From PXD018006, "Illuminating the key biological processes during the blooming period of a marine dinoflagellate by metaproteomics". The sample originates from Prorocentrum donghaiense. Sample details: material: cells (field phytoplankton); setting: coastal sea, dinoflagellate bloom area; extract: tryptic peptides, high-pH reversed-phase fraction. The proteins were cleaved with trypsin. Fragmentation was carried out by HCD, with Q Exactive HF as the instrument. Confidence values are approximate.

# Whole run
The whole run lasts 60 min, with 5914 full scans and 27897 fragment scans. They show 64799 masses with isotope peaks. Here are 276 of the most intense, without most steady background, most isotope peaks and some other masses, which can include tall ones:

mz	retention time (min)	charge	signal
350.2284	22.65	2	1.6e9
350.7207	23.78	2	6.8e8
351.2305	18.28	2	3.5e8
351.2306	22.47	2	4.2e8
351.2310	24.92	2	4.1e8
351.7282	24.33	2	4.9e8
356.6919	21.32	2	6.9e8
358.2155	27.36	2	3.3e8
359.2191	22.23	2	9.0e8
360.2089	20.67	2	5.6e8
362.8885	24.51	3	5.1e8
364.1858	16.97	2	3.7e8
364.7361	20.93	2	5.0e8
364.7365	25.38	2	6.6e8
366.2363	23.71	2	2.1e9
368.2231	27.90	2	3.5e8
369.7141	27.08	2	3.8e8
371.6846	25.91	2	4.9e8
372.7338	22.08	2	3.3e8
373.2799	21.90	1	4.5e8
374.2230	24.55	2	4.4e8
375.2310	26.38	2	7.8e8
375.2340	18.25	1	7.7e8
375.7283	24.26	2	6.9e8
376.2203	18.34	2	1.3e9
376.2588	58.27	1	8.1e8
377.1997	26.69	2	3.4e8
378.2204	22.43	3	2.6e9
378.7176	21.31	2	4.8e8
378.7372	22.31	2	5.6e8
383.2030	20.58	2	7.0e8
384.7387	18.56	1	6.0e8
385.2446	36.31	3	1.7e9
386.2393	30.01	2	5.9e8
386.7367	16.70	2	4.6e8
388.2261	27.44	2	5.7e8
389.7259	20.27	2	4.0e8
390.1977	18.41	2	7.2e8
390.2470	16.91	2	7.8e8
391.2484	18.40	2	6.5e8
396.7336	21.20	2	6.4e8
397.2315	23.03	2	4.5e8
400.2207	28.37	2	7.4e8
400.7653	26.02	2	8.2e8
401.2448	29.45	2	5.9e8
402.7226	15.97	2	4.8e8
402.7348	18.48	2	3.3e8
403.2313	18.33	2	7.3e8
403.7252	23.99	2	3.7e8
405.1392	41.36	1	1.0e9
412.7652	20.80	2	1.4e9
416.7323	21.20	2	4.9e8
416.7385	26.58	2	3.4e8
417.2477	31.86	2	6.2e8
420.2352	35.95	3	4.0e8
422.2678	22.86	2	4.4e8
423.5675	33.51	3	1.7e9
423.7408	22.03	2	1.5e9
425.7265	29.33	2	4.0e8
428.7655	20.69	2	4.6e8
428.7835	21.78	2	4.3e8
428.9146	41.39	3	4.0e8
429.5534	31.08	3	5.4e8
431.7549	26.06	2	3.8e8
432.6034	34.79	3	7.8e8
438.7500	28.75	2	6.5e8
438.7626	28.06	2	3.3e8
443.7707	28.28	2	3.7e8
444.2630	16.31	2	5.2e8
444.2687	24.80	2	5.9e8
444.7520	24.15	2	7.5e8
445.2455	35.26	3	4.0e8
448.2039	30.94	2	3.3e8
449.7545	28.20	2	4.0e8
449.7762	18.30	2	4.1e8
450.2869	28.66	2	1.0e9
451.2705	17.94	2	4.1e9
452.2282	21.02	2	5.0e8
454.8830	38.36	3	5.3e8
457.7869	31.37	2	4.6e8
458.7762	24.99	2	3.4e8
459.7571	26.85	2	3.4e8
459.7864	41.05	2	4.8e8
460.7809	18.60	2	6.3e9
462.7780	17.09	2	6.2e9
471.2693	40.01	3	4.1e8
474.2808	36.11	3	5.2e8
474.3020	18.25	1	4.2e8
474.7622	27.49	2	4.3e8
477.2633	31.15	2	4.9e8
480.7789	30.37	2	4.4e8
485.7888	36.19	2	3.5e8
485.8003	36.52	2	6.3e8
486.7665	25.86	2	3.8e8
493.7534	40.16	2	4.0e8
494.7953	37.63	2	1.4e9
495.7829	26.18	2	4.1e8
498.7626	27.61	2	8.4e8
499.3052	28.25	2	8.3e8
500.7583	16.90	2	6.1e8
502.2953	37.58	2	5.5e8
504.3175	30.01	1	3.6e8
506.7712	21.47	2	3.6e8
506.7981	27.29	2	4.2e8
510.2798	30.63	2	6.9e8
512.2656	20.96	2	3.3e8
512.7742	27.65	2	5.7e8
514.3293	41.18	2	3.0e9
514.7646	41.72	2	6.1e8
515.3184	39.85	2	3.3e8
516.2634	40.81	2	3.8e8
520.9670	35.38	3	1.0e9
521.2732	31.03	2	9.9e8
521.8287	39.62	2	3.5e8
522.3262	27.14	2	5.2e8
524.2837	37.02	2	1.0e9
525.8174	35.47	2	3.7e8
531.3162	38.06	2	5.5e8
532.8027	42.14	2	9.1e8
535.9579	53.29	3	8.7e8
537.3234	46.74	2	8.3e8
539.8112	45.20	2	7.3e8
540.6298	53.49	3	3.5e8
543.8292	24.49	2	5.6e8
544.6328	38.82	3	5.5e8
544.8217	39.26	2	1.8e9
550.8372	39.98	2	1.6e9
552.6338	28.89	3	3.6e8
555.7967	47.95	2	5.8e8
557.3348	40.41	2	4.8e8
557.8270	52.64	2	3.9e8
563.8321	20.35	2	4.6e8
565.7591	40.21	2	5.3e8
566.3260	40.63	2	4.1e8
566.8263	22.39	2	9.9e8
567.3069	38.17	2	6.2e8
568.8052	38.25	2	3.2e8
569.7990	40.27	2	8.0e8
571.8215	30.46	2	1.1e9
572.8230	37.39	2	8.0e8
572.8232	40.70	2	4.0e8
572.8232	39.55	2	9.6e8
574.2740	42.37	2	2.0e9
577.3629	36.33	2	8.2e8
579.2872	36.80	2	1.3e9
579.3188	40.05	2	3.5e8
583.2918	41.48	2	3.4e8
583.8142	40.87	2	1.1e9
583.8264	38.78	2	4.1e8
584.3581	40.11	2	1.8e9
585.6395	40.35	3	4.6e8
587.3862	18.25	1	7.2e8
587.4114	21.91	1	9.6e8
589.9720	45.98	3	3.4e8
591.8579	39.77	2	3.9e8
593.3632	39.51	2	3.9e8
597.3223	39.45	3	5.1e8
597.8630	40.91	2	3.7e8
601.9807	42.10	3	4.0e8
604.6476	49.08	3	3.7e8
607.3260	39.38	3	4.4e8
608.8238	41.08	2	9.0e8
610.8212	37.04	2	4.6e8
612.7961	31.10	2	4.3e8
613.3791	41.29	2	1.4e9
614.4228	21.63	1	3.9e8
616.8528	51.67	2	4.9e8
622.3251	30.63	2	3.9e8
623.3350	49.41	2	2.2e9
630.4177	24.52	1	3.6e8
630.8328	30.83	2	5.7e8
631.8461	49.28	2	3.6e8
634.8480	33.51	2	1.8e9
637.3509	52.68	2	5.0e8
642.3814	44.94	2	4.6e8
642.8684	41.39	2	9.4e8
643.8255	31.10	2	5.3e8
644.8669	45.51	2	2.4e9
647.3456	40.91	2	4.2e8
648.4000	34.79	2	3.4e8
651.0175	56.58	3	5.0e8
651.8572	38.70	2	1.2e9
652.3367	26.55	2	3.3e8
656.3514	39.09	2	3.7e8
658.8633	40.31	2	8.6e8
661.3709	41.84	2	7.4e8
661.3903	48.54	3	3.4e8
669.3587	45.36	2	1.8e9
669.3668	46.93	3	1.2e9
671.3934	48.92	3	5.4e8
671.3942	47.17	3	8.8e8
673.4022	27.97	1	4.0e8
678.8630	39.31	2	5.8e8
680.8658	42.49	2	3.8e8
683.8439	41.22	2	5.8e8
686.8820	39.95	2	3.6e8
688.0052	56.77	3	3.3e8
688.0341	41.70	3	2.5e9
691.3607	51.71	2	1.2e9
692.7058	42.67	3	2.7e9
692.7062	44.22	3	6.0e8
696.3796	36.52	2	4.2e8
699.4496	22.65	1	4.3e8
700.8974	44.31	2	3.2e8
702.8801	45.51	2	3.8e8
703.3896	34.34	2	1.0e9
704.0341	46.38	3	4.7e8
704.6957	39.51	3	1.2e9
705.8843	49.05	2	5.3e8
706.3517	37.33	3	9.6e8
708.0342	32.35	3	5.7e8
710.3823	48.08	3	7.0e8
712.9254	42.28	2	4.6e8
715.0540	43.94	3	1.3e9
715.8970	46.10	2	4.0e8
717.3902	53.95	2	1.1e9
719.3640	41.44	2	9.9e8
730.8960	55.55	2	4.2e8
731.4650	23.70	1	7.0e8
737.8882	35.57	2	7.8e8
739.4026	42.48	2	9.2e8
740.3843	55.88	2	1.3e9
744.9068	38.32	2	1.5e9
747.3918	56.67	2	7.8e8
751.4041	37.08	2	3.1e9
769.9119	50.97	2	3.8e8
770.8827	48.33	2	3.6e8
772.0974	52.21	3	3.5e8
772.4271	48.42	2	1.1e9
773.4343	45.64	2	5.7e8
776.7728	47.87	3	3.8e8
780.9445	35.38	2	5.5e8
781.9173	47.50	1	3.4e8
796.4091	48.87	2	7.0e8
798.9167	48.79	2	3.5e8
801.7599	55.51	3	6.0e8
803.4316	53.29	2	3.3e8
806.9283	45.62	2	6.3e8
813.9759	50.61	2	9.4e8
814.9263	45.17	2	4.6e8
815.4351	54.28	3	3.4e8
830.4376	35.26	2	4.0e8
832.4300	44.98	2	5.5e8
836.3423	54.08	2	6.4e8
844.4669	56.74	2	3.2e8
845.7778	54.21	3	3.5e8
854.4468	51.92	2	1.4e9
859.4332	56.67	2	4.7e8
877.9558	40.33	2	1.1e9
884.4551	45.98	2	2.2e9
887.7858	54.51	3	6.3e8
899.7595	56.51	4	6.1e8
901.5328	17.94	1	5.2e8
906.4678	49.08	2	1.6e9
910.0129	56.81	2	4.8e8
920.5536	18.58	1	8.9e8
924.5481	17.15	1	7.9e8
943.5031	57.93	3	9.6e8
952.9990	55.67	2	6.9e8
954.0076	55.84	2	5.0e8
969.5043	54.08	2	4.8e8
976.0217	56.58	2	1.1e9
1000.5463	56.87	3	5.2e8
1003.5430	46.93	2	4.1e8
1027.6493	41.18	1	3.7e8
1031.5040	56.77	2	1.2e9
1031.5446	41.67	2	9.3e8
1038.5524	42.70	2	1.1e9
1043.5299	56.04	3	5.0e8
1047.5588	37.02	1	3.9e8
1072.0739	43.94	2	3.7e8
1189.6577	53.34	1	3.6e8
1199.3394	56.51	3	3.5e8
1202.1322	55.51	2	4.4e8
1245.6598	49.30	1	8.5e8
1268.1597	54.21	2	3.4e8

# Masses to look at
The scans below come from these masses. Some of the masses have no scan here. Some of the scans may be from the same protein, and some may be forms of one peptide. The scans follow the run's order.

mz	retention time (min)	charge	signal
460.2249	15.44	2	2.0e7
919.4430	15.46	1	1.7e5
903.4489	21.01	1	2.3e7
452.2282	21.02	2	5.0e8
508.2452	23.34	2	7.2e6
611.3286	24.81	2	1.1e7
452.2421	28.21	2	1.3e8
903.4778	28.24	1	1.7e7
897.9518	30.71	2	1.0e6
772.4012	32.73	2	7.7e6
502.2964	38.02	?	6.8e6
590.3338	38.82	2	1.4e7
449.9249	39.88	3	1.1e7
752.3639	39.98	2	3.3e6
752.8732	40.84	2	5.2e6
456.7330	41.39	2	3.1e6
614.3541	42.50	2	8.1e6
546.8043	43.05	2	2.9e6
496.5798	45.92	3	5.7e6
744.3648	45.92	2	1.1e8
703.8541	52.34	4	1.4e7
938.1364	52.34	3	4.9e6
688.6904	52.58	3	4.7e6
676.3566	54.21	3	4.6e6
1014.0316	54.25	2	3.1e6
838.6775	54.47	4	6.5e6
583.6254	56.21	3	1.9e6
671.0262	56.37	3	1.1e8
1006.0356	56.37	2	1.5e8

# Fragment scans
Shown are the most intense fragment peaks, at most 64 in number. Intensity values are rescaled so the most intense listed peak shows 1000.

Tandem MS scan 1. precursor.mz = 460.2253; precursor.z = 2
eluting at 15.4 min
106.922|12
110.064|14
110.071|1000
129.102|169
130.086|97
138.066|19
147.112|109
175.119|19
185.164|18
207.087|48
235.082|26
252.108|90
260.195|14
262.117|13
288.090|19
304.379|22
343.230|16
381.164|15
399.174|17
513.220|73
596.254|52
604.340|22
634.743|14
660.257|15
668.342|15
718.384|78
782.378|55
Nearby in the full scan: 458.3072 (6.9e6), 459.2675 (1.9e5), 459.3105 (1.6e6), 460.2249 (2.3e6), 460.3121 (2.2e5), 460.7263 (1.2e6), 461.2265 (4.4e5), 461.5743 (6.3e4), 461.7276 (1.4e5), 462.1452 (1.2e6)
Putative peptide: HNFNM[+15.9949]LK (near certain, 99%)
Fragment annotation: 110.071 [imm(H)], 129.102 [y1-H2O], 130.086 [y1-NH3], 147.112 [y1], 235.082 [b2-NH3], 252.108 [b2], 260.195 [y2], 262.117 [int. NF], 343.230 [y3-CH4SO], 381.164 [b3-H2O], 399.174 [b3], 513.220 [b4], 596.254 [b5-CH4SO], 604.340 [y5-CH4SO], 660.257 [b5], 668.342 [y5], 718.384 [y6-CH4SO], 782.378 [y6]

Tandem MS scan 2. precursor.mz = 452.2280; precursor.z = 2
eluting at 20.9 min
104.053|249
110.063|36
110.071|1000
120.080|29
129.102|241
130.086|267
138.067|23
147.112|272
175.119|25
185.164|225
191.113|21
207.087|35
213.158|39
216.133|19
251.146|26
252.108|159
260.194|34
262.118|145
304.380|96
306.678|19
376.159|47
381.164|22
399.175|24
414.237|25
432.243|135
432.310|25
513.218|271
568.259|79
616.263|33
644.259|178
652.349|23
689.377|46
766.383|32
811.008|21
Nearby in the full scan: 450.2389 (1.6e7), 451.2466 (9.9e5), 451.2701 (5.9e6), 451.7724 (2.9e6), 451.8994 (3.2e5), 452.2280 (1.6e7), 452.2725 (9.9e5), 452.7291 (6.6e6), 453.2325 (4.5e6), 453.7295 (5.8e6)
Relative to scan 1, this peptide measures about 15.99 Da lighter. Recurring here: that scan's b2, b3, b4, y1 and y2. Moved by the same mass: scan 1's b5 to 644.259, y5 to 652.349, y6 to 766.383.
Putative peptide: HNFNMLK (near certain, 99%)
Fragment annotation: 104.053 [imm(M)], 110.071 [imm(H)], 120.080 [imm(F)], 129.102 [y1-H2O], 130.086 [y1-NH3], 147.112 [y1], 252.108 [b2], 260.194 [y2], 262.118 [int. NF], 376.159 [int. NFN], 381.164 [b3-H2O], 399.175 [b3], 513.218 [b4], 616.263 [a5], 644.259 [b5], 652.349 [y5], 766.383 [y6]

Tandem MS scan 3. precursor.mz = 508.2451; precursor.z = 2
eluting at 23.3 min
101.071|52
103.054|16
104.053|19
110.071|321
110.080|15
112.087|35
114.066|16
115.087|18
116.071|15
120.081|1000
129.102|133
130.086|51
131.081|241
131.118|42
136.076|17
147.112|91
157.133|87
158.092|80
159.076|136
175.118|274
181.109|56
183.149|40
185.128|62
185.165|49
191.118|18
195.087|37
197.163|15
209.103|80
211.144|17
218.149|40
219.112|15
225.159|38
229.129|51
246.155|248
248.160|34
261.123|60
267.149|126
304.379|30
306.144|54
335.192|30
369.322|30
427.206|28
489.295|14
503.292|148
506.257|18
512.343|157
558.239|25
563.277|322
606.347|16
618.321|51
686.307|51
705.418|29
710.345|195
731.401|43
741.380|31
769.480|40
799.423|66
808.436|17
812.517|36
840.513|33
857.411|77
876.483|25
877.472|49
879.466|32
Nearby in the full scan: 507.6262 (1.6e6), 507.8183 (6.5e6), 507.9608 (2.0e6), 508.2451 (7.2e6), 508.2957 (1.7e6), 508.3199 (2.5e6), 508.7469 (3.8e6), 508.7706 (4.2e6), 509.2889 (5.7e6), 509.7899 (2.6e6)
Putative peptide: SAFFGGNSTK (near certain, 99%)
Fragment annotation: 120.081 [imm(F)], 129.102 [y1-H2O], 130.086 [y1-NH3], 131.081 [a2], 147.112 [y1], 159.076 [b2], 191.118 [int. AF-CO], 219.112 [int. AF], 248.160 [y2], 306.144 [b3], 335.192 [y3], 506.257 [y5], 563.277 [y6], 710.345 [y7], 857.411 [y8]

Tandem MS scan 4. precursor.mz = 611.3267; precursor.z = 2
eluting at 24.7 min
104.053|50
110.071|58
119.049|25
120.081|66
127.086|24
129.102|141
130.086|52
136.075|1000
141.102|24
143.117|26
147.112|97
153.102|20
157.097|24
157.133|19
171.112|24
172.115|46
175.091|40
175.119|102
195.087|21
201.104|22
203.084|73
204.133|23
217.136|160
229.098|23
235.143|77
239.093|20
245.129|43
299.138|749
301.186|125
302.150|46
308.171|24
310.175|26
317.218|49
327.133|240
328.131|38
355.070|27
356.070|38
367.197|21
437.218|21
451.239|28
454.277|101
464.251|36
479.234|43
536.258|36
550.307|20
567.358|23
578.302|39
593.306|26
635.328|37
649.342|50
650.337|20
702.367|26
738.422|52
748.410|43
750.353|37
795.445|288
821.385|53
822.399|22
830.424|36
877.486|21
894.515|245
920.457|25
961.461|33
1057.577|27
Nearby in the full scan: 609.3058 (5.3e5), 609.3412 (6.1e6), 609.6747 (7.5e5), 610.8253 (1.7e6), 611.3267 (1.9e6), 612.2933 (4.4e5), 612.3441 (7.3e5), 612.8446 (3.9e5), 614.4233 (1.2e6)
Putative peptide: YYVGGNLHGIK as its M+1 isotope (near certain, 99%)
Fragment annotation: 110.071 [imm(H)], 129.102 [y1-H2O], 130.086 [y1-NH3], 136.075 [imm(Y)], 143.117 [int. GI-CO], 147.112 [y1], 157.097 [int. VG], 171.112 [int. GI], 195.087 [int. HG], 299.138 [a2], 308.171 [int. LHG], 317.218 [y3], 327.133 [b2], 454.277 [y4], 567.358 [y5], 738.422 [y7], 795.445 [y8], 877.486 [y9-NH3], 894.515 [y9], 1057.577 [y10]

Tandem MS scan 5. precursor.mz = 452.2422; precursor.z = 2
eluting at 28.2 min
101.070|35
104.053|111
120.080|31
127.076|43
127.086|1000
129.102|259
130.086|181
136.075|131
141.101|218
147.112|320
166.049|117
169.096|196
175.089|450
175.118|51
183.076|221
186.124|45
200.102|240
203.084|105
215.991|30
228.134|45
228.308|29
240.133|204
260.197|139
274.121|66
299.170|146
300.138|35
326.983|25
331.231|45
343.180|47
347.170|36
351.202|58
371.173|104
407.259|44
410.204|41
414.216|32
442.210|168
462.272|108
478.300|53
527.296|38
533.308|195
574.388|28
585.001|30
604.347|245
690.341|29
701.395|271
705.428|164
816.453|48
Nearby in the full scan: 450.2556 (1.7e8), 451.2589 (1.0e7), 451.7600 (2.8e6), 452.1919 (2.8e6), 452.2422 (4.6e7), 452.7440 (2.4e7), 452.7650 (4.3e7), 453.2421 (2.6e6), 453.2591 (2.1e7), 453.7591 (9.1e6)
Putative peptide: AMPAAMALK (near certain, 99%)
Fragment annotation: 104.053 [imm(M)], 129.102 [y1-H2O], 130.086 [y1-NH3], 141.101 [int. PA-CO], 147.112 [y1], 169.096 [int. PA], 175.089 [a2], 203.084 [b2], 240.133 [int. PAA], 260.197 [y2], 274.121 [int. AAM], 300.138 [b3], 331.231 [y3], 343.180 [a4], 351.202 [y7++], 371.173 [b4], 414.216 [a5], 442.210 [b5], 462.272 [y4], 533.308 [y5], 604.347 [y6], 701.395 [y7]

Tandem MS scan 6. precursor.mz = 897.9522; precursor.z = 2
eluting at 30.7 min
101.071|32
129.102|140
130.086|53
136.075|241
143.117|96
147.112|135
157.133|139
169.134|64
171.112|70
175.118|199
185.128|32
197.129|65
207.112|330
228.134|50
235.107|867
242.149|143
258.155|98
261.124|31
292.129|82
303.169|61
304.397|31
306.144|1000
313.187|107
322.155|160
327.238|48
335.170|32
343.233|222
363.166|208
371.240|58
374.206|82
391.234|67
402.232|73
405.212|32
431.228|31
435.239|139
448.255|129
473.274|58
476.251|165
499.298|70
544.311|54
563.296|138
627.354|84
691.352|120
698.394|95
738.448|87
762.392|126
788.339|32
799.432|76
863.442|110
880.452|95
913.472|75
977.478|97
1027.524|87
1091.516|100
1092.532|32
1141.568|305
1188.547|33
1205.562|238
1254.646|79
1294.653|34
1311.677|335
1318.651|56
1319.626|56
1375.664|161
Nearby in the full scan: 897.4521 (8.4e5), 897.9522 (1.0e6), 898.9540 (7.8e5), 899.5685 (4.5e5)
Putative peptide: AYAIGINNNTAQQIM[+15.9949]R as its M+1 isotope (near certain, 99%)
Fragment annotation: 101.071 [imm(Q)], 136.075 [imm(Y)], 143.117 [int. IG-CO], 157.133 [int. AI-CO], 171.112 [int. IG], 175.118 [y1], 185.128 [int. AI], 207.112 [a2], 228.134 [int. IN], 235.107 [b2], 242.149 [int. QI], 258.155 [y2-CH4SO], 261.124 [int. IM[+15.9949]], 306.144 [b3], 322.155 [y2], 371.240 [y3-CH4SO], 405.212 [int. YAIG], 435.239 [y3], 448.255 [a5], 476.251 [b5], 499.298 [y4-CH4SO], 563.296 [y4], 627.354 [y5-CH4SO], 691.352 [y5], 698.394 [y6-CH4SO], 762.392 [y6], 863.442 [y7], 977.478 [y8], 1027.524 [y9-CH4SO], 1091.516 [y9], 1141.568 [y10-CH4SO], 1188.547 [y10-NH3], 1205.562 [y10], 1254.646 [y11-CH4SO], 1311.677 [y12-CH4SO], 1318.651 [y11], 1375.664 [y12]

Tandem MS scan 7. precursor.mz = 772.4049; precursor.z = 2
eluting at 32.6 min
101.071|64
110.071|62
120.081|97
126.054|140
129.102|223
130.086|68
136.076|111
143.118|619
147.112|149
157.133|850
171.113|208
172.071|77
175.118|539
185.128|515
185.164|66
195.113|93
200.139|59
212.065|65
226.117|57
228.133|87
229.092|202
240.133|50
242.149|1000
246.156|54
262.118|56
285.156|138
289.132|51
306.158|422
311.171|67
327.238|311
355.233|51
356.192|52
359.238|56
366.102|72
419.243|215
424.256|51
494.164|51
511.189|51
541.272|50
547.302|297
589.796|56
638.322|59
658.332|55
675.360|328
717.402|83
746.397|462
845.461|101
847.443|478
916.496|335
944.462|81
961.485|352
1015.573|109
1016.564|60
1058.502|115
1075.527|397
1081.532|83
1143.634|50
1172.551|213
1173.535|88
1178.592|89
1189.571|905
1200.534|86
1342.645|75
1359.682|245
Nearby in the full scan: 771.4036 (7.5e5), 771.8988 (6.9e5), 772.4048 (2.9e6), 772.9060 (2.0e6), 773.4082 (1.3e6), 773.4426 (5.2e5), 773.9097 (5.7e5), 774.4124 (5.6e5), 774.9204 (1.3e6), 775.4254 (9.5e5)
Putative peptide: AIGINNNTAQQIMR (near certain, 99%)
Fragment annotation: 101.071 [imm(Q)], 143.118 [int. IG-CO], 157.133 [a2], 171.113 [int. IG], 175.118 [y1], 185.128 [b2], 200.139 [int. IN-CO], 228.133 [int. IN], 229.092 [int. NN], 242.149 [b3], 285.156 [int. GIN], 289.132 [y2-NH3], 306.158 [y2], 327.238 [a4], 355.233 [b4], 419.243 [y3], 547.302 [y4], 658.332 [y5-NH3], 675.360 [y5], 746.397 [y6], 847.443 [y7], 944.462 [y8-NH3], 961.485 [y8], 1058.502 [y9-NH3], 1075.527 [y9], 1172.551 [y10-NH3], 1189.571 [y10], 1342.645 [y12-NH3], 1359.682 [y12]

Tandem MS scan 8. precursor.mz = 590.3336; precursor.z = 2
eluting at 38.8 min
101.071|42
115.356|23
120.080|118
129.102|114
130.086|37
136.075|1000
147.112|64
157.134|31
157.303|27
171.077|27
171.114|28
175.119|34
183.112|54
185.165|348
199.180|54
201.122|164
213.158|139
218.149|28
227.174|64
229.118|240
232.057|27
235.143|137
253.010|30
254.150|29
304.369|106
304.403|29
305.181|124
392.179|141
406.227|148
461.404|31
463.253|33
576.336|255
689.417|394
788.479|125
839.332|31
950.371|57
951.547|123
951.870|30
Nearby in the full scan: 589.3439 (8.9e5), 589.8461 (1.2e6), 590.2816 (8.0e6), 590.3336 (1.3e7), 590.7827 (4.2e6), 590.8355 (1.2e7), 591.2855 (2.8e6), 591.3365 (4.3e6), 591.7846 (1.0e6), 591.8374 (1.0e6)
Putative peptide: LDYVLGLTSAK (near certain, 99%)
Fragment annotation: 129.102 [y1-H2O], 130.086 [y1-NH3], 136.075 [imm(Y)], 147.112 [y1], 171.114 [int. LG], 185.165 [int. VL-CO], 201.122 [a2], 213.158 [int. VL], 218.149 [y2], 229.118 [b2], 305.181 [y3], 392.179 [b3], 406.227 [y4], 576.336 [y6], 689.417 [y7], 788.479 [y8], 951.547 [y9]

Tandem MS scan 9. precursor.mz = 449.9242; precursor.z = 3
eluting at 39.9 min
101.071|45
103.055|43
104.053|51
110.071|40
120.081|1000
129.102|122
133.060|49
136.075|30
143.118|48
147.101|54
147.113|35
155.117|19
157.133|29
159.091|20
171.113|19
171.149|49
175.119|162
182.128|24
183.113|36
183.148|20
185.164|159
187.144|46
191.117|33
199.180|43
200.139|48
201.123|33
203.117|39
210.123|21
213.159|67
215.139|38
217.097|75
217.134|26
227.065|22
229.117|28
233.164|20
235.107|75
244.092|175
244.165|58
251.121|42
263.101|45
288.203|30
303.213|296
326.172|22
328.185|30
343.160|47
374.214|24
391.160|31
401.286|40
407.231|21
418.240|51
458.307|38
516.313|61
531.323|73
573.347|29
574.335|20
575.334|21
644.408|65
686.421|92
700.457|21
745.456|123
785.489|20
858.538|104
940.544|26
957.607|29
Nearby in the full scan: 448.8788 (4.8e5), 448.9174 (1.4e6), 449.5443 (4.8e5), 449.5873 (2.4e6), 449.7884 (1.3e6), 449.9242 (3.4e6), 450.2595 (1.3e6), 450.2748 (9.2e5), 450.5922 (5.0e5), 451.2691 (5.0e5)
Putative peptide: FDQVLTLLDKR (near certain, 99%)
Fragment annotation: 101.071 [imm(Q)], 120.081 [imm(F)], 175.119 [y1], 185.164 [int. VL-CO], 187.144 [int. LT-CO], 201.123 [int. LD-CO], 213.159 [int. VL], 215.139 [int. LT], 229.117 [int. LD], 235.107 [a2], 244.092 [int. DQ], 263.101 [b2], 303.213 [y2], 343.160 [int. DQV], 391.160 [b3], 418.240 [y3], 531.323 [y4], 644.408 [y5], 745.456 [y6], 858.538 [y7], 957.607 [y8]

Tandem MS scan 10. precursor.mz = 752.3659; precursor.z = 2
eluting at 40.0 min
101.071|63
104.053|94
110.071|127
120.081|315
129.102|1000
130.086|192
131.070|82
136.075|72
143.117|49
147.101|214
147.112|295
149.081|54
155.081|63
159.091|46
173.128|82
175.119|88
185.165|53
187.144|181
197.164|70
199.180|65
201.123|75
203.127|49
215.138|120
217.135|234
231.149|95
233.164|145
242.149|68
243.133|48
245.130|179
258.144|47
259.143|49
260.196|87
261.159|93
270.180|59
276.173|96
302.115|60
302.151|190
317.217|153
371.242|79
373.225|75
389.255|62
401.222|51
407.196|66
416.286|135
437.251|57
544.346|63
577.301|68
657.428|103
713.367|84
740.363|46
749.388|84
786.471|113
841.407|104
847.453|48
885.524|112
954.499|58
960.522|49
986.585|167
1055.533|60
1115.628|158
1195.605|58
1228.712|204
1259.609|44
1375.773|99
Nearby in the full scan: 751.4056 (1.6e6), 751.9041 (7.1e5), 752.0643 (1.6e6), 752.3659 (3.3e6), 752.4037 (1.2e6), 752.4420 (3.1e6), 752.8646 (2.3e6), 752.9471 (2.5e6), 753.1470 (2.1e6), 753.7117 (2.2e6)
Putative peptide: FPGM[+15.9949]TITYGLMEK (near certain, 99%)
Fragment annotation: 104.053 [imm(M)], 120.081 [imm(F)], 129.102 [y1-H2O], 130.086 [y1-NH3], 136.075 [imm(Y)], 147.112 [y1], 217.135 [a2], 245.130 [b2], 258.144 [y2-H2O], 302.115 [int. PGM[+15.9949]], 302.151 [b3], 407.196 [y3], 577.301 [y5], 740.363 [y6], 841.407 [y7], 954.499 [y8], 1055.533 [y9], 1195.605 [y11-CH4SO], 1259.609 [y11]

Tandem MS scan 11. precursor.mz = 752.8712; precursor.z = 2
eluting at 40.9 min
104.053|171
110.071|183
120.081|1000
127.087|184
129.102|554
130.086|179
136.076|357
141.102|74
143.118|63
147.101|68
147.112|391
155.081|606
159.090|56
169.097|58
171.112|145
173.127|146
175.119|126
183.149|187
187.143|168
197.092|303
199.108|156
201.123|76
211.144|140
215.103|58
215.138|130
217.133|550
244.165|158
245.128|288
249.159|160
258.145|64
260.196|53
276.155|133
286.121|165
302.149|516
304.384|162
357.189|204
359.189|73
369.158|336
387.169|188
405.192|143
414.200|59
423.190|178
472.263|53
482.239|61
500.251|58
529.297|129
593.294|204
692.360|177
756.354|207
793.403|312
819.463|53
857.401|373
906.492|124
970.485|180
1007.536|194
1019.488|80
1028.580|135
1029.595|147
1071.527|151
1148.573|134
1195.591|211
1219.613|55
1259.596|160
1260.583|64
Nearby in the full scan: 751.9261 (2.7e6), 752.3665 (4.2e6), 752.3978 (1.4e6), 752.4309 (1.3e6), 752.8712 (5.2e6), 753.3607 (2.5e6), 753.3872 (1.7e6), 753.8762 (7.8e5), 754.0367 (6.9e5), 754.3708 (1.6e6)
Putative peptide: FPGMTITYGLM[+15.9949]EK as its M+1 isotope (very likely, 90%)
Fragment annotation: 104.053 [imm(M)], 120.081 [imm(F)], 127.087 [int. PG-CO], 129.102 [y1-H2O], 130.086 [y1-NH3], 136.076 [imm(Y)], 143.118 [int. GL-CO], 147.112 [y1], 155.081 [int. PG], 171.112 [int. GL], 187.143 [int. TI-CO], 215.138 [int. TI], 217.133 [a2], 245.128 [b2], 258.145 [y2-H2O], 276.155 [y2], 286.121 [int. PGM], 302.149 [b3], 359.189 [y3-CH4SO], 387.169 [int. PGMT], 423.190 [y3], 500.251 [int. PGMTI], 529.297 [y5-CH4SO], 593.294 [y5], 692.360 [y6-CH4SO], 756.354 [y6], 793.403 [y7-CH4SO], 857.401 [y7], 906.492 [y8-CH4SO], 970.485 [y8], 1007.536 [y9-CH4SO], 1071.527 [y9], 1195.591 [y11-CH4SO], 1259.596 [y11]

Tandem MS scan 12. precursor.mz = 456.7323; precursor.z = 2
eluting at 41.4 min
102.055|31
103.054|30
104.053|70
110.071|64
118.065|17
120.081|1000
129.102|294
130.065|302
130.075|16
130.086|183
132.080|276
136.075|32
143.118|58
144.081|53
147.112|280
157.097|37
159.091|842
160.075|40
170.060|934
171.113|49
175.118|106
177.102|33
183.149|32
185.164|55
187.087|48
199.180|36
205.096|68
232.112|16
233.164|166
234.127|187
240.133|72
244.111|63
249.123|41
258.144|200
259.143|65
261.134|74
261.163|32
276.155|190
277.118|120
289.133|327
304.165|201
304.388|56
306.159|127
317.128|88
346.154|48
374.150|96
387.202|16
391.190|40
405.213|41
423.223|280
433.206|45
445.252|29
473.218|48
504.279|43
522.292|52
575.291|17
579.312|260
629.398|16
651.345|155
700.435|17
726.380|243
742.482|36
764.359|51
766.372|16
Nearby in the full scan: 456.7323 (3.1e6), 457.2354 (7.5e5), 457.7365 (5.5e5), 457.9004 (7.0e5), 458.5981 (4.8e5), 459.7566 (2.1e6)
Putative peptide: WFGVFEK (near certain, 99%)
Fragment annotation: 102.055 [imm(E)], 120.081 [imm(F)], 129.102 [y1-H2O], 130.086 [y1-NH3], 147.112 [y1], 157.097 [int. GV], 159.091 [imm(W)], 177.102 [int. FG-CO], 205.096 [int. FG], 249.123 [int. FE-CO], 258.144 [y2-H2O], 276.155 [y2], 277.118 [int. FE], 304.165 [int. FGV], 306.159 [a2], 405.213 [y3-H2O], 423.223 [y3], 433.206 [int. GVFE], 504.279 [y4-H2O], 522.292 [y4], 579.312 [y5], 726.380 [y6]

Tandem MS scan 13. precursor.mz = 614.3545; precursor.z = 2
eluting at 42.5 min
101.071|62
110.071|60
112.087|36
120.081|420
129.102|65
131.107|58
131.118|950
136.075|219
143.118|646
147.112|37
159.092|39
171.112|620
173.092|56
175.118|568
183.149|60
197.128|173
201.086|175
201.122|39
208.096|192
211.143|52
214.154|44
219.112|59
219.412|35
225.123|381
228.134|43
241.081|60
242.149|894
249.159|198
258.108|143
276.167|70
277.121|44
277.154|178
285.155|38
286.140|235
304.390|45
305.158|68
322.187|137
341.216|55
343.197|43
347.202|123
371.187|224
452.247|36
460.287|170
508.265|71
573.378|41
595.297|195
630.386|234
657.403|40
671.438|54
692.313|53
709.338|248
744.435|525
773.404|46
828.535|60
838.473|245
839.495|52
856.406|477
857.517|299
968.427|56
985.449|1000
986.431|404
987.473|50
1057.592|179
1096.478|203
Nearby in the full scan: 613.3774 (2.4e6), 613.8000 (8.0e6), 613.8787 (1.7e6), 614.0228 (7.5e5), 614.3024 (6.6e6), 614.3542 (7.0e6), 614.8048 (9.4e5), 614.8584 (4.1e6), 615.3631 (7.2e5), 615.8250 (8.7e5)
Putative peptide: GLAELNGLLATR (near certain, 99%)
Fragment annotation: 112.087 [imm(R-NH3)], 143.118 [a2], 171.112 [b2], 175.118 [y1], 214.154 [a3], 242.149 [b3], 276.167 [y2], 285.155 [int. LNG], 343.197 [a4], 347.202 [y3], 371.187 [b4], 460.287 [y4], 573.378 [y5], 630.386 [y6], 744.435 [y7], 857.517 [y8], 1057.592 [y10]

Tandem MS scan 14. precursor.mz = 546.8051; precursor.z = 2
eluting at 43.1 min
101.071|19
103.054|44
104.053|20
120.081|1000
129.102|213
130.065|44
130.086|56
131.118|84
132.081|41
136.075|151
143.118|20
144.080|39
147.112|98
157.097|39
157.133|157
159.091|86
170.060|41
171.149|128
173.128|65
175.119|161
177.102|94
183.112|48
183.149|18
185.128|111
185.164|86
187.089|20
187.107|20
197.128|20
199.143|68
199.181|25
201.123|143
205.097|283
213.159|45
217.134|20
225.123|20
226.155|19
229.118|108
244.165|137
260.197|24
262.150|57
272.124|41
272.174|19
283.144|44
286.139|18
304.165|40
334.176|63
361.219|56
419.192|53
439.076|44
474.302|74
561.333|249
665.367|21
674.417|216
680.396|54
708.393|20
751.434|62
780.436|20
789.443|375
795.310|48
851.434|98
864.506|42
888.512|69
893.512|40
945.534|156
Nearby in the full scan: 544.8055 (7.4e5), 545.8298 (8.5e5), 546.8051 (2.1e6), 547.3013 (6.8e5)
Putative peptide: FGVDLSLVSR (near certain, 99%)
Fragment annotation: 120.081 [imm(F)], 129.102 [int. GV-CO], 157.097 [int. GV], 173.128 [int. LS-CO], 175.119 [y1], 177.102 [a2], 183.112 [int. LS-H2O], 185.164 [int. LV-CO], 187.089 [b2-H2O], 187.107 [int. VS], 201.123 [int. LS], 205.097 [b2], 213.159 [int. LV], 229.118 [int. DL], 262.150 [y2], 272.124 [int. GVD], 304.165 [b3], 361.219 [y3], 419.192 [b4], 474.302 [y4], 561.333 [y5], 674.417 [y6], 789.443 [y7], 888.512 [y8], 945.534 [y9]

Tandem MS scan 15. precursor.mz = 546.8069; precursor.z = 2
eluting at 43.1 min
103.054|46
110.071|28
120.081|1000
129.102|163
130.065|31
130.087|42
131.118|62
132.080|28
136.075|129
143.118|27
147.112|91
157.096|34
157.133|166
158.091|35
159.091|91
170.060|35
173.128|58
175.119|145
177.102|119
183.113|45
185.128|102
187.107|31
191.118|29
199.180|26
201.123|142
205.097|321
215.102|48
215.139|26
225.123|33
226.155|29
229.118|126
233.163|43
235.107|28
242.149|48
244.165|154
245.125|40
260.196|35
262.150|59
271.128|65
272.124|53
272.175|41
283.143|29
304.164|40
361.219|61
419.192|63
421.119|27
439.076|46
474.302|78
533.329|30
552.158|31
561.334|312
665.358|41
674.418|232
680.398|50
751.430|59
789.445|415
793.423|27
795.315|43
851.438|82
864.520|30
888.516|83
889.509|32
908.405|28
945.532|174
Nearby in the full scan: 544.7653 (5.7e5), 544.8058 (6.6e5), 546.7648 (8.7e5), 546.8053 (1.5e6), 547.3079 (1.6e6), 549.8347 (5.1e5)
The same precursor as scan 14 and at about the same time. The peaks in common include scan 14's y2, y3, y4, y5, y6, y7, y8 and y9.
Putative peptide: FGVDLSLVSR (near certain, 99%)
Fragment annotation: 120.081 [imm(F)], 129.102 [int. GV-CO], 157.096 [int. GV], 158.091 [y1-NH3], 173.128 [int. LS-CO], 175.119 [y1], 177.102 [a2], 183.113 [int. LS-H2O], 187.107 [int. VS], 201.123 [int. LS], 205.097 [b2], 215.102 [int. VD], 229.118 [int. DL], 245.125 [y2-NH3], 262.150 [y2], 272.124 [int. GVD], 304.164 [b3], 361.219 [y3], 419.192 [b4], 474.302 [y4], 561.334 [y5], 674.418 [y6], 789.445 [y7], 888.516 [y8], 945.532 [y9]

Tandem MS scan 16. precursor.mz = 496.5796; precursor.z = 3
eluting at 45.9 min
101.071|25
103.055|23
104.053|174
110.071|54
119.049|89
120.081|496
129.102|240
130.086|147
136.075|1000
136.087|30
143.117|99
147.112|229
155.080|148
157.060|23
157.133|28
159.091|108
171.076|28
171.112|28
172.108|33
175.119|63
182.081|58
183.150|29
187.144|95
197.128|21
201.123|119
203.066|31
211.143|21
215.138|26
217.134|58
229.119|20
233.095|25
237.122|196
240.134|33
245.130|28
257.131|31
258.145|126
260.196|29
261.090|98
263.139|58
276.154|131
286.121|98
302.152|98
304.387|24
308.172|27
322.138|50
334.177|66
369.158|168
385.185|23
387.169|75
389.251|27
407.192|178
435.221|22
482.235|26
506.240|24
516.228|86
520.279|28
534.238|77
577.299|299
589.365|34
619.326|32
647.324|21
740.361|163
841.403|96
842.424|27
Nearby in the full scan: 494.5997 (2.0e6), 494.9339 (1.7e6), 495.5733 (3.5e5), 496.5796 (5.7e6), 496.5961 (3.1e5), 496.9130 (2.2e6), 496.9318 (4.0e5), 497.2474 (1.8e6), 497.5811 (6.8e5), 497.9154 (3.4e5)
Against scan 10, the neutral mass is about 16.00 Da lighter. The peaks in common include that scan's b2, b3, y1, y3, y5, y6 and y7.
Putative peptide: FPGMTITYGLMEK (near certain, 99%)
Fragment annotation: 104.053 [imm(M)], 120.081 [imm(F)], 129.102 [y1-H2O], 130.086 [y1-NH3], 136.075 [imm(Y)], 143.117 [int. GL-CO], 147.112 [y1], 155.080 [int. PG], 171.112 [int. GL], 187.144 [int. TI-CO], 197.128 [int. TI-H2O], 215.138 [int. TI], 217.134 [a2], 233.095 [int. MT], 245.130 [b2], 258.145 [y2-H2O], 261.090 [int. ME], 276.154 [y2], 286.121 [int. PGM], 302.152 [b3], 322.138 [int. TYG], 334.177 [int. YGL], 387.169 [int. PGMT], 407.192 [y3], 435.221 [int. ITYG], 506.240 [a5], 516.228 [b5-H2O], 520.279 [y4], 534.238 [b5], 577.299 [y5], 619.326 [a6], 647.324 [b6], 740.361 [y6], 841.403 [y7]

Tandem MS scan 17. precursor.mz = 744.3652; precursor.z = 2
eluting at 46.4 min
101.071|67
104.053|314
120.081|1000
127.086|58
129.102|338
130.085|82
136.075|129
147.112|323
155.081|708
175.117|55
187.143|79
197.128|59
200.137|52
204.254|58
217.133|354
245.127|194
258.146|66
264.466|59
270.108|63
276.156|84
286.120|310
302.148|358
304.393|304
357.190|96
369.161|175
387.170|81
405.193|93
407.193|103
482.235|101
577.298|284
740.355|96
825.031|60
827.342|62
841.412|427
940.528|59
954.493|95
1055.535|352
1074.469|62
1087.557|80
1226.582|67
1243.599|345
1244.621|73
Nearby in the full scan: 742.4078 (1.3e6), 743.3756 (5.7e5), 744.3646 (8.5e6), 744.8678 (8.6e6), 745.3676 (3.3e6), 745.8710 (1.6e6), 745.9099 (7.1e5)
The same neutral mass as scan 16, at another charge and at about the same time. Recurring here: that scan's b2, b3, y1, y2, y3, y5, y6 and y7.
Putative peptide: FPGMTITYGLMEK (near certain, 99%)
Fragment annotation: 104.053 [imm(M)], 120.081 [imm(F)], 127.086 [int. PG-CO], 129.102 [y1-H2O], 130.085 [y1-NH3], 136.075 [imm(Y)], 147.112 [y1], 155.081 [int. PG], 217.133 [a2], 245.127 [b2], 258.146 [y2-H2O], 276.156 [y2], 286.120 [int. PGM], 302.148 [b3], 387.170 [int. PGMT], 407.193 [y3], 577.298 [y5], 740.355 [y6], 841.412 [y7], 954.493 [y8], 1055.535 [y9], 1226.582 [y11-NH3], 1243.599 [y11]

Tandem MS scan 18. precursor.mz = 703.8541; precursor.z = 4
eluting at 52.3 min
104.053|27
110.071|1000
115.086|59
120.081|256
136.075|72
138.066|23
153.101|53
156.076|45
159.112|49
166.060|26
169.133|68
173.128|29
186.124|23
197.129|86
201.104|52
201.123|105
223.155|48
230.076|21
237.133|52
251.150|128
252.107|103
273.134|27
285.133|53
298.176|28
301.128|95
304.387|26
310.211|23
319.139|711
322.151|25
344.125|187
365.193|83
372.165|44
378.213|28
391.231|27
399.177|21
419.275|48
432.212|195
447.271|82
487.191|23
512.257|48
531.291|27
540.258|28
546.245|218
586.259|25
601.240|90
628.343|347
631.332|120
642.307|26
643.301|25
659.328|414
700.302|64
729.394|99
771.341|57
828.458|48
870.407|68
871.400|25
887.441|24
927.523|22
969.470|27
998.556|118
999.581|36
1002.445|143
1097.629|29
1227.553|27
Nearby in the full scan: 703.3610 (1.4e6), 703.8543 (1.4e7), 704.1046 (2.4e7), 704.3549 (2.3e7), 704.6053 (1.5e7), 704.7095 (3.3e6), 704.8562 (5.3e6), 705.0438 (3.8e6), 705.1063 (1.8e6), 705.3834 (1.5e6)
Putative peptide: FFHNLPMDVNDSFHVAIVTPVIHY (very likely, 90%)
Fragment annotation: 104.053 [imm(M)], 110.071 [imm(H)], 120.081 [imm(F)], 136.075 [imm(Y)], 169.133 [int. PV-CO], 173.128 [int. VT-CO], 197.129 [int. PV], 201.123 [int. VT], 223.155 [int. IH-CO], 230.076 [int. ND], 237.133 [int. HV], 251.150 [int. IH], 252.107 [int. HN], 285.133 [int. FH], 298.176 [int. VTP], 301.128 [y2-H2O], 310.211 [int. PVI], 319.139 [y2], 344.125 [int. PMD], 365.193 [int. HNL], 372.165 [int. SFH], 399.177 [int. FHN], 447.271 [int. PVIH], 487.191 [int. DSFH], 512.257 [int. FHNL], 531.291 [y4], 546.245 [b4], 628.343 [y5], 631.332 [a5], 642.307 [b5-NH3], 659.328 [b5], 700.302 [b12-H2O++], 729.394 [y6], 828.458 [y7], 1002.445 [b8]

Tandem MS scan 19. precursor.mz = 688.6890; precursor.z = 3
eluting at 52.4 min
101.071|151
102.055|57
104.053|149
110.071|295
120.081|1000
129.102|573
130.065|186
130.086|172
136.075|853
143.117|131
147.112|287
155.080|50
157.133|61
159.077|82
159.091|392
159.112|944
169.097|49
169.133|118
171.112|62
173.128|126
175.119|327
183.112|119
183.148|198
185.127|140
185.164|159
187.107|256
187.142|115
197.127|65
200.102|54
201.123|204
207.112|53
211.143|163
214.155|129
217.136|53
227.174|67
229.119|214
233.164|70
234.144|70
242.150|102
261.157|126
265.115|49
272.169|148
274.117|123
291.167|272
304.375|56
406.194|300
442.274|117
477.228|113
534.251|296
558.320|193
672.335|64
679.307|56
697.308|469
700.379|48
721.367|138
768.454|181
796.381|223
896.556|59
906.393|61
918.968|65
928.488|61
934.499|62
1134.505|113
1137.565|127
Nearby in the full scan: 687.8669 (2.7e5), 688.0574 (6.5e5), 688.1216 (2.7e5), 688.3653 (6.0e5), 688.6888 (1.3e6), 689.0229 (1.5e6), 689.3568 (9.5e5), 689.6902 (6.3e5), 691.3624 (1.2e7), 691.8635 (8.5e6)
Putative peptide: LPMLEHLSFSLVYGAN[+0.9840]GSK (near certain, 99%)
Fragment annotation: 102.055 [imm(E)], 104.053 [imm(M)], 110.071 [imm(H)], 120.081 [imm(F)], 129.102 [y1-H2O], 130.086 [y1-NH3], 136.075 [imm(Y)], 147.112 [y1], 173.128 [int. LS-CO], 183.112 [int. LS-H2O], 183.148 [a2], 201.123 [int. LS], 211.143 [b2], 234.144 [y2], 291.167 [y3], 406.194 [y4], 477.228 [y5], 534.251 [y6], 672.335 [y13++], 679.307 [y7-H2O], 697.308 [y7], 721.367 [b6], 796.381 [y8], 1137.565 [b10-H2O]

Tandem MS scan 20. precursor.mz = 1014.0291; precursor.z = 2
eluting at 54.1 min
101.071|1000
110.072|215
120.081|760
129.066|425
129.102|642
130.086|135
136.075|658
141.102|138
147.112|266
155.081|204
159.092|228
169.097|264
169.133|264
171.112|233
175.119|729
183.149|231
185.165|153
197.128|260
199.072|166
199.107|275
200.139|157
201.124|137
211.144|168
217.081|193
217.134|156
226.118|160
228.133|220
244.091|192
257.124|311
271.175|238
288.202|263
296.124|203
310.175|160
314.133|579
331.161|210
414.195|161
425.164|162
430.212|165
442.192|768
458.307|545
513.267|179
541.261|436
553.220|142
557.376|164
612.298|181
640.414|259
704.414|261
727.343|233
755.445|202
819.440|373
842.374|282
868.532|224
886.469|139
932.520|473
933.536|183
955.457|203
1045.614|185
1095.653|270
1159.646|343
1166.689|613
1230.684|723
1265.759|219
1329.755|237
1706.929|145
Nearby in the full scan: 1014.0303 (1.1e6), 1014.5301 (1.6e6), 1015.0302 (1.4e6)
Putative peptide: GAQPTDQVANLLDM[+15.9949]VGLIR (near certain, 99%)
Fragment annotation: 101.071 [a2], 129.066 [b2], 175.119 [y1], 257.124 [b3], 271.175 [y2-NH3], 288.202 [y2], 296.124 [int. PTD-H2O], 314.133 [int. PTD], 414.195 [int. DQVA], 442.192 [int. QPTD], 458.307 [y4], 541.261 [int. PTDQV], 553.220 [b6-NH3], 557.376 [y5], 612.298 [int. PTDQVA], 640.414 [y6-CH4SO], 704.414 [y6], 819.440 [y7], 932.520 [y8], 1045.614 [y9], 1095.653 [y10-CH4SO], 1159.646 [y10], 1166.689 [y11-CH4SO], 1230.684 [y11], 1265.759 [y12-CH4SO], 1329.755 [y12]

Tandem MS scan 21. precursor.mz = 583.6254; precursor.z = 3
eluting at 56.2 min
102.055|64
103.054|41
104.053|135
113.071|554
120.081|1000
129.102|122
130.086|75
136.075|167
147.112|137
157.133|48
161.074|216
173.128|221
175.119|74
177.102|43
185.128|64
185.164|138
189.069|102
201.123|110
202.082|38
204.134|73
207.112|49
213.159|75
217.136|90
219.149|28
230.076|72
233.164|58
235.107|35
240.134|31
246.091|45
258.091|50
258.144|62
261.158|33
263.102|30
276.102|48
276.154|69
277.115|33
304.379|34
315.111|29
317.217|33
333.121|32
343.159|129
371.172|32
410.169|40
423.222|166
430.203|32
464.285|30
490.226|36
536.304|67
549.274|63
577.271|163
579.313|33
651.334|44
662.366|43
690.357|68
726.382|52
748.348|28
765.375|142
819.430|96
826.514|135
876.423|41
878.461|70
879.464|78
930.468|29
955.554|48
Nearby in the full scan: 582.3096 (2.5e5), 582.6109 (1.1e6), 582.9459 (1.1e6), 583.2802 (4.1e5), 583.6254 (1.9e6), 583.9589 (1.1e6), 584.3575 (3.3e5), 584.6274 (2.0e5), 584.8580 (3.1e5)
Putative peptide: RDASFLEGFFDFIGK (near certain, 99%)
Fragment annotation: 102.055 [imm(E)], 120.081 [imm(F)], 129.102 [y1-H2O], 130.086 [y1-NH3], 147.112 [y1], 204.134 [y2], 317.217 [y3], 410.169 [int. FFD], 430.203 [b4], 464.285 [y4], 549.274 [a5], 577.271 [b5], 579.313 [y5], 651.334 [y11-H2O++], 690.357 [b6], 726.382 [y6], 876.423 [b8], 930.468 [y8]

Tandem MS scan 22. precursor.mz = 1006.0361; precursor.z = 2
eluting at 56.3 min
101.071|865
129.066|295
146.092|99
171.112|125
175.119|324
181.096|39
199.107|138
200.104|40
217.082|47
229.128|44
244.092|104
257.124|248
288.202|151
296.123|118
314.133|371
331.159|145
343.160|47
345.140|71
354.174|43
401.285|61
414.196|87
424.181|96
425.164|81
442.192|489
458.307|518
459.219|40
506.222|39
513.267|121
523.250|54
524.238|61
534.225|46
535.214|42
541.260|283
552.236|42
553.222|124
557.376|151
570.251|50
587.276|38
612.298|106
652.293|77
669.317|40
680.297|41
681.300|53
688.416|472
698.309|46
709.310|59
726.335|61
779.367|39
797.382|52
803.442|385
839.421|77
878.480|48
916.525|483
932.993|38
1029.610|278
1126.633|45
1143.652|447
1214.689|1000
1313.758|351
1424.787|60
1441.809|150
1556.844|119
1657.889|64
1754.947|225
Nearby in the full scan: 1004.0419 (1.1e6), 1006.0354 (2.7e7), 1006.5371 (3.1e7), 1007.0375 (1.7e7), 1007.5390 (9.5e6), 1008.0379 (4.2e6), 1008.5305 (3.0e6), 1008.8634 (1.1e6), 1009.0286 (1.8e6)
Against scan 20, this peptide measures about 15.99 Da lighter. The peaks in common include scan 20's b2, b3, y1, y2, y4 and y5. Shifted by that mass: that scan's y6 to 688.416, y7 to 803.442, y8 to 916.525, y9 to 1029.610, y10 to 1143.652.
Putative peptide: GAQPTDQVANLLDMVGLIR (near certain, 99%)
Fragment annotation: 101.071 [a2], 129.066 [b2], 171.112 [int. VA], 175.119 [y1], 181.096 [int. PT-H2O], 199.107 [int. PT], 200.104 [int. AQ], 217.082 [int. TD], 229.128 [a3], 244.092 [int. DQ], 257.124 [b3], 288.202 [y2], 296.123 [int. PTD-H2O], 314.133 [int. PTD], 343.160 [int. DQV], 345.140 [int. TDQ], 354.174 [b4], 401.285 [y3], 414.196 [int. DQVA], 442.192 [int. QPTD], 458.307 [y4], 541.260 [int. PTDQV], 552.236 [b6-H2O], 553.222 [b6-NH3], 557.376 [y5], 570.251 [b6], 612.298 [int. PTDQVA], 680.297 [b7-H2O], 688.416 [y6], 698.309 [b7], 779.367 [b8-H2O], 797.382 [b8], 803.442 [y7], 916.525 [y8], 932.993 [y17-H2O++], 1029.610 [y9], 1126.633 [y10-NH3], 1143.652 [y10], 1214.689 [y11], 1313.758 [y12], 1424.787 [y13-NH3], 1441.809 [y13], 1556.844 [y14], 1657.889 [y15], 1754.947 [y16]

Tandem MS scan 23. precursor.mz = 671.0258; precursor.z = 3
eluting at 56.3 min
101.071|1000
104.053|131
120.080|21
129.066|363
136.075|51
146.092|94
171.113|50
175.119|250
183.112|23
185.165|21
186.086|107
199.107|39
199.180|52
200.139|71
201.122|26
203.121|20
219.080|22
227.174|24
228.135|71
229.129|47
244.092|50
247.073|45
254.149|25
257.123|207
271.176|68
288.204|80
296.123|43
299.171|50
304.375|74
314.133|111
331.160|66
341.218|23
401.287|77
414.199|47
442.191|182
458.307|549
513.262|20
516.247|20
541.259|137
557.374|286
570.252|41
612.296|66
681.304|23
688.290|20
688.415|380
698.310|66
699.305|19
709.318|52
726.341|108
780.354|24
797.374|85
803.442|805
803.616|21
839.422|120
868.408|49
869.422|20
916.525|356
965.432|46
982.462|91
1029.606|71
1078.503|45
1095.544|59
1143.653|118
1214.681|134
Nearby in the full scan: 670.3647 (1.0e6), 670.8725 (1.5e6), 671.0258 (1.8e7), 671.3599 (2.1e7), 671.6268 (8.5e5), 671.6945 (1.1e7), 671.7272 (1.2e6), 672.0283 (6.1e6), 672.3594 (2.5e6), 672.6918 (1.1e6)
The same neutral mass as scan 22, in a different charge state and at about the same time. The peaks in common include scan 22's y4, y5, y6, y7, y8, y9, y10 and y11.
Putative peptide: GAQPTDQVANLLDMVGLIR (near certain, 99%)
Fragment annotation: 101.071 [a2], 104.053 [imm(M)], 129.066 [b2], 171.113 [int. VA], 175.119 [y1], 186.086 [int. AN], 199.107 [int. PT], 199.180 [int. LL-CO], 200.139 [int. QV-CO], 219.080 [int. DM-CO], 227.174 [int. LL], 228.135 [int. QV], 229.129 [a3], 244.092 [int. DQ], 247.073 [int. DM], 257.123 [b3], 271.176 [y2-NH3], 288.204 [y2], 296.123 [int. PTD-H2O], 299.171 [int. QVA], 314.133 [int. PTD], 341.218 [int. NLL], 401.287 [y3], 414.199 [int. DQVA], 442.191 [int. QPTD], 458.307 [y4], 541.259 [int. PTDQV], 557.374 [y5], 570.252 [b6], 612.296 [int. PTDQVA], 688.415 [y6], 698.310 [b7], 780.354 [b8-NH3], 797.374 [b8], 803.442 [y7], 868.408 [b9], 916.525 [y8], 965.432 [b10-NH3], 982.462 [b10], 1029.606 [y9], 1078.503 [b11-NH3], 1095.544 [b11], 1143.653 [y10], 1214.681 [y11]

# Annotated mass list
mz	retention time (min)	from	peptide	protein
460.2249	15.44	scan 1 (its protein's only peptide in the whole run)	HNFNM[+15.9949]LK	Uncharacterized protein (A0ABN9RAF6) (rests on one peptide)
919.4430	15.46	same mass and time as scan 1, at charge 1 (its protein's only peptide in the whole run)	HNFNM[+15.9949]LK	Uncharacterized protein (A0ABN9RAF6) (rests on one peptide)
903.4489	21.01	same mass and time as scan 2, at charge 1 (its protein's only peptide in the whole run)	HNFNMLK	Uncharacterized protein (A0ABN9RAF6) (rests on one peptide)
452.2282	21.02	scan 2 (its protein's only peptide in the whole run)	HNFNMLK	Uncharacterized protein (A0ABN9RAF6) (rests on one peptide)
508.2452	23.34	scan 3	SAFFGGNSTK	FAD-dependent oxidoreductase 2 FAD-binding domain-containing protein (A0ABN9P9B8)
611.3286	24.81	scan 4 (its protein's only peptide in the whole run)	YYVGGNLHGIK as its M+1 isotope	sulfate adenylyltransferase (A0ABN9TD39) (rests on one peptide)
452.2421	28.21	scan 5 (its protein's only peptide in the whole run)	AMPAAMALK	Phosphoglycerate kinase (A0ABN9U4D1) (rests on one peptide)
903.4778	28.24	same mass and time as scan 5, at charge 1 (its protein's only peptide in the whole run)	AMPAAMALK	Phosphoglycerate kinase (A0ABN9U4D1) (rests on one peptide)
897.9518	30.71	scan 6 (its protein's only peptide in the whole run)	AYAIGINNNTAQQIM[+15.9949]R as its M+1 isotope	Proteasome subunit alpha type (A0ABN9VFG5) (rests on one peptide)
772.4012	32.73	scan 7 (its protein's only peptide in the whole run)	AIGINNNTAQQIMR	Proteasome subunit alpha type (A0ABN9VFG5) (rests on one peptide)
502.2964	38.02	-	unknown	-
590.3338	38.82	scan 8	LDYVLGLTSAK	Small ribosomal subunit protein uS4 N-terminal domain-containing protein (A0ABN9Y6P8)
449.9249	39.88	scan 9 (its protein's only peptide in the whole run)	FDQVLTLLDKR	GPN-loop GTPase (A0ABN9QII4) (rests on one peptide)
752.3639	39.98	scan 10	FPGM[+15.9949]TITYGLMEK	FAD-dependent oxidoreductase 2 FAD-binding domain-containing protein (A0ABN9P9B8)
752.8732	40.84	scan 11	FPGMTITYGLM[+15.9949]EK as its M+1 isotope	FAD-dependent oxidoreductase 2 FAD-binding domain-containing protein (A0ABN9P9B8)
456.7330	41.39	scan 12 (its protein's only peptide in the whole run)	WFGVFEK	GST C-terminal domain-containing protein (A0ABN9VB81) (rests on one peptide)
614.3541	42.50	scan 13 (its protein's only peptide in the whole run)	GLAELNGLLATR	Uncharacterized protein (A0ABN9TMP5) (rests on one peptide)
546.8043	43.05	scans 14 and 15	FGVDLSLVSR	FAD-dependent oxidoreductase 2 FAD-binding domain-containing protein (A0ABN9P9B8)
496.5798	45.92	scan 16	FPGMTITYGLMEK	FAD-dependent oxidoreductase 2 FAD-binding domain-containing protein (A0ABN9P9B8)
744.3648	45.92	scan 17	FPGMTITYGLMEK	FAD-dependent oxidoreductase 2 FAD-binding domain-containing protein (A0ABN9P9B8)
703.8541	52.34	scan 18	FFHNLPMDVNDSFHVAIVTPVIHY	FAD-dependent oxidoreductase 2 FAD-binding domain-containing protein (A0ABN9P9B8)
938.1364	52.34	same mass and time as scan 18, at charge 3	FFHNLPMDVNDSFHVAIVTPVIHY	FAD-dependent oxidoreductase 2 FAD-binding domain-containing protein (A0ABN9P9B8)
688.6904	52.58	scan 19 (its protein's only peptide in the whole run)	LPMLEHLSFSLVYGAN[+0.9840]GSK	PH domain-containing protein (A0ABN9V6T8) (rests on one peptide)
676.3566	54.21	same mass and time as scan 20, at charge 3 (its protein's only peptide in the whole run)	GAQPTDQVANLLDM[+15.9949]VGLIR	Uncharacterized protein (A0ABN9PKG0) (rests on one peptide)
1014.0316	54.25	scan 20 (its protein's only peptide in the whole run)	GAQPTDQVANLLDM[+15.9949]VGLIR	Uncharacterized protein (A0ABN9PKG0) (rests on one peptide)
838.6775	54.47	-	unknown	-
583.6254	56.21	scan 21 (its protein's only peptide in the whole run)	RDASFLEGFFDFIGK	Uncharacterized protein (A0ABN9TUJ8) (rests on one peptide)
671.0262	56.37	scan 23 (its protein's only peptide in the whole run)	GAQPTDQVANLLDMVGLIR	Uncharacterized protein (A0ABN9PKG0) (rests on one peptide)
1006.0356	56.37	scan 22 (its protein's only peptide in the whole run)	GAQPTDQVANLLDMVGLIR	Uncharacterized protein (A0ABN9PKG0) (rests on one peptide)

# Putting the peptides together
- Scans 3, 10, 11, 14, 15, 16, 17 and 18: 4 peptides of FAD-dependent oxidoreductase 2 FAD-binding domain-containing protein (PCOR1329_LOCUS382, A0ABN9P9B8, Prorocentrum cordatum). These scans cover residues 81-90, 148-157, 173-185 and 443-466 of its 550 residues.
- Scans 6 and 7: 2 peptides of Proteasome subunit alpha type (PCOR1329_LOCUS57353, A0ABN9VFG5, Prorocentrum cordatum). These scans cover residues 161-176 of its 255 residues.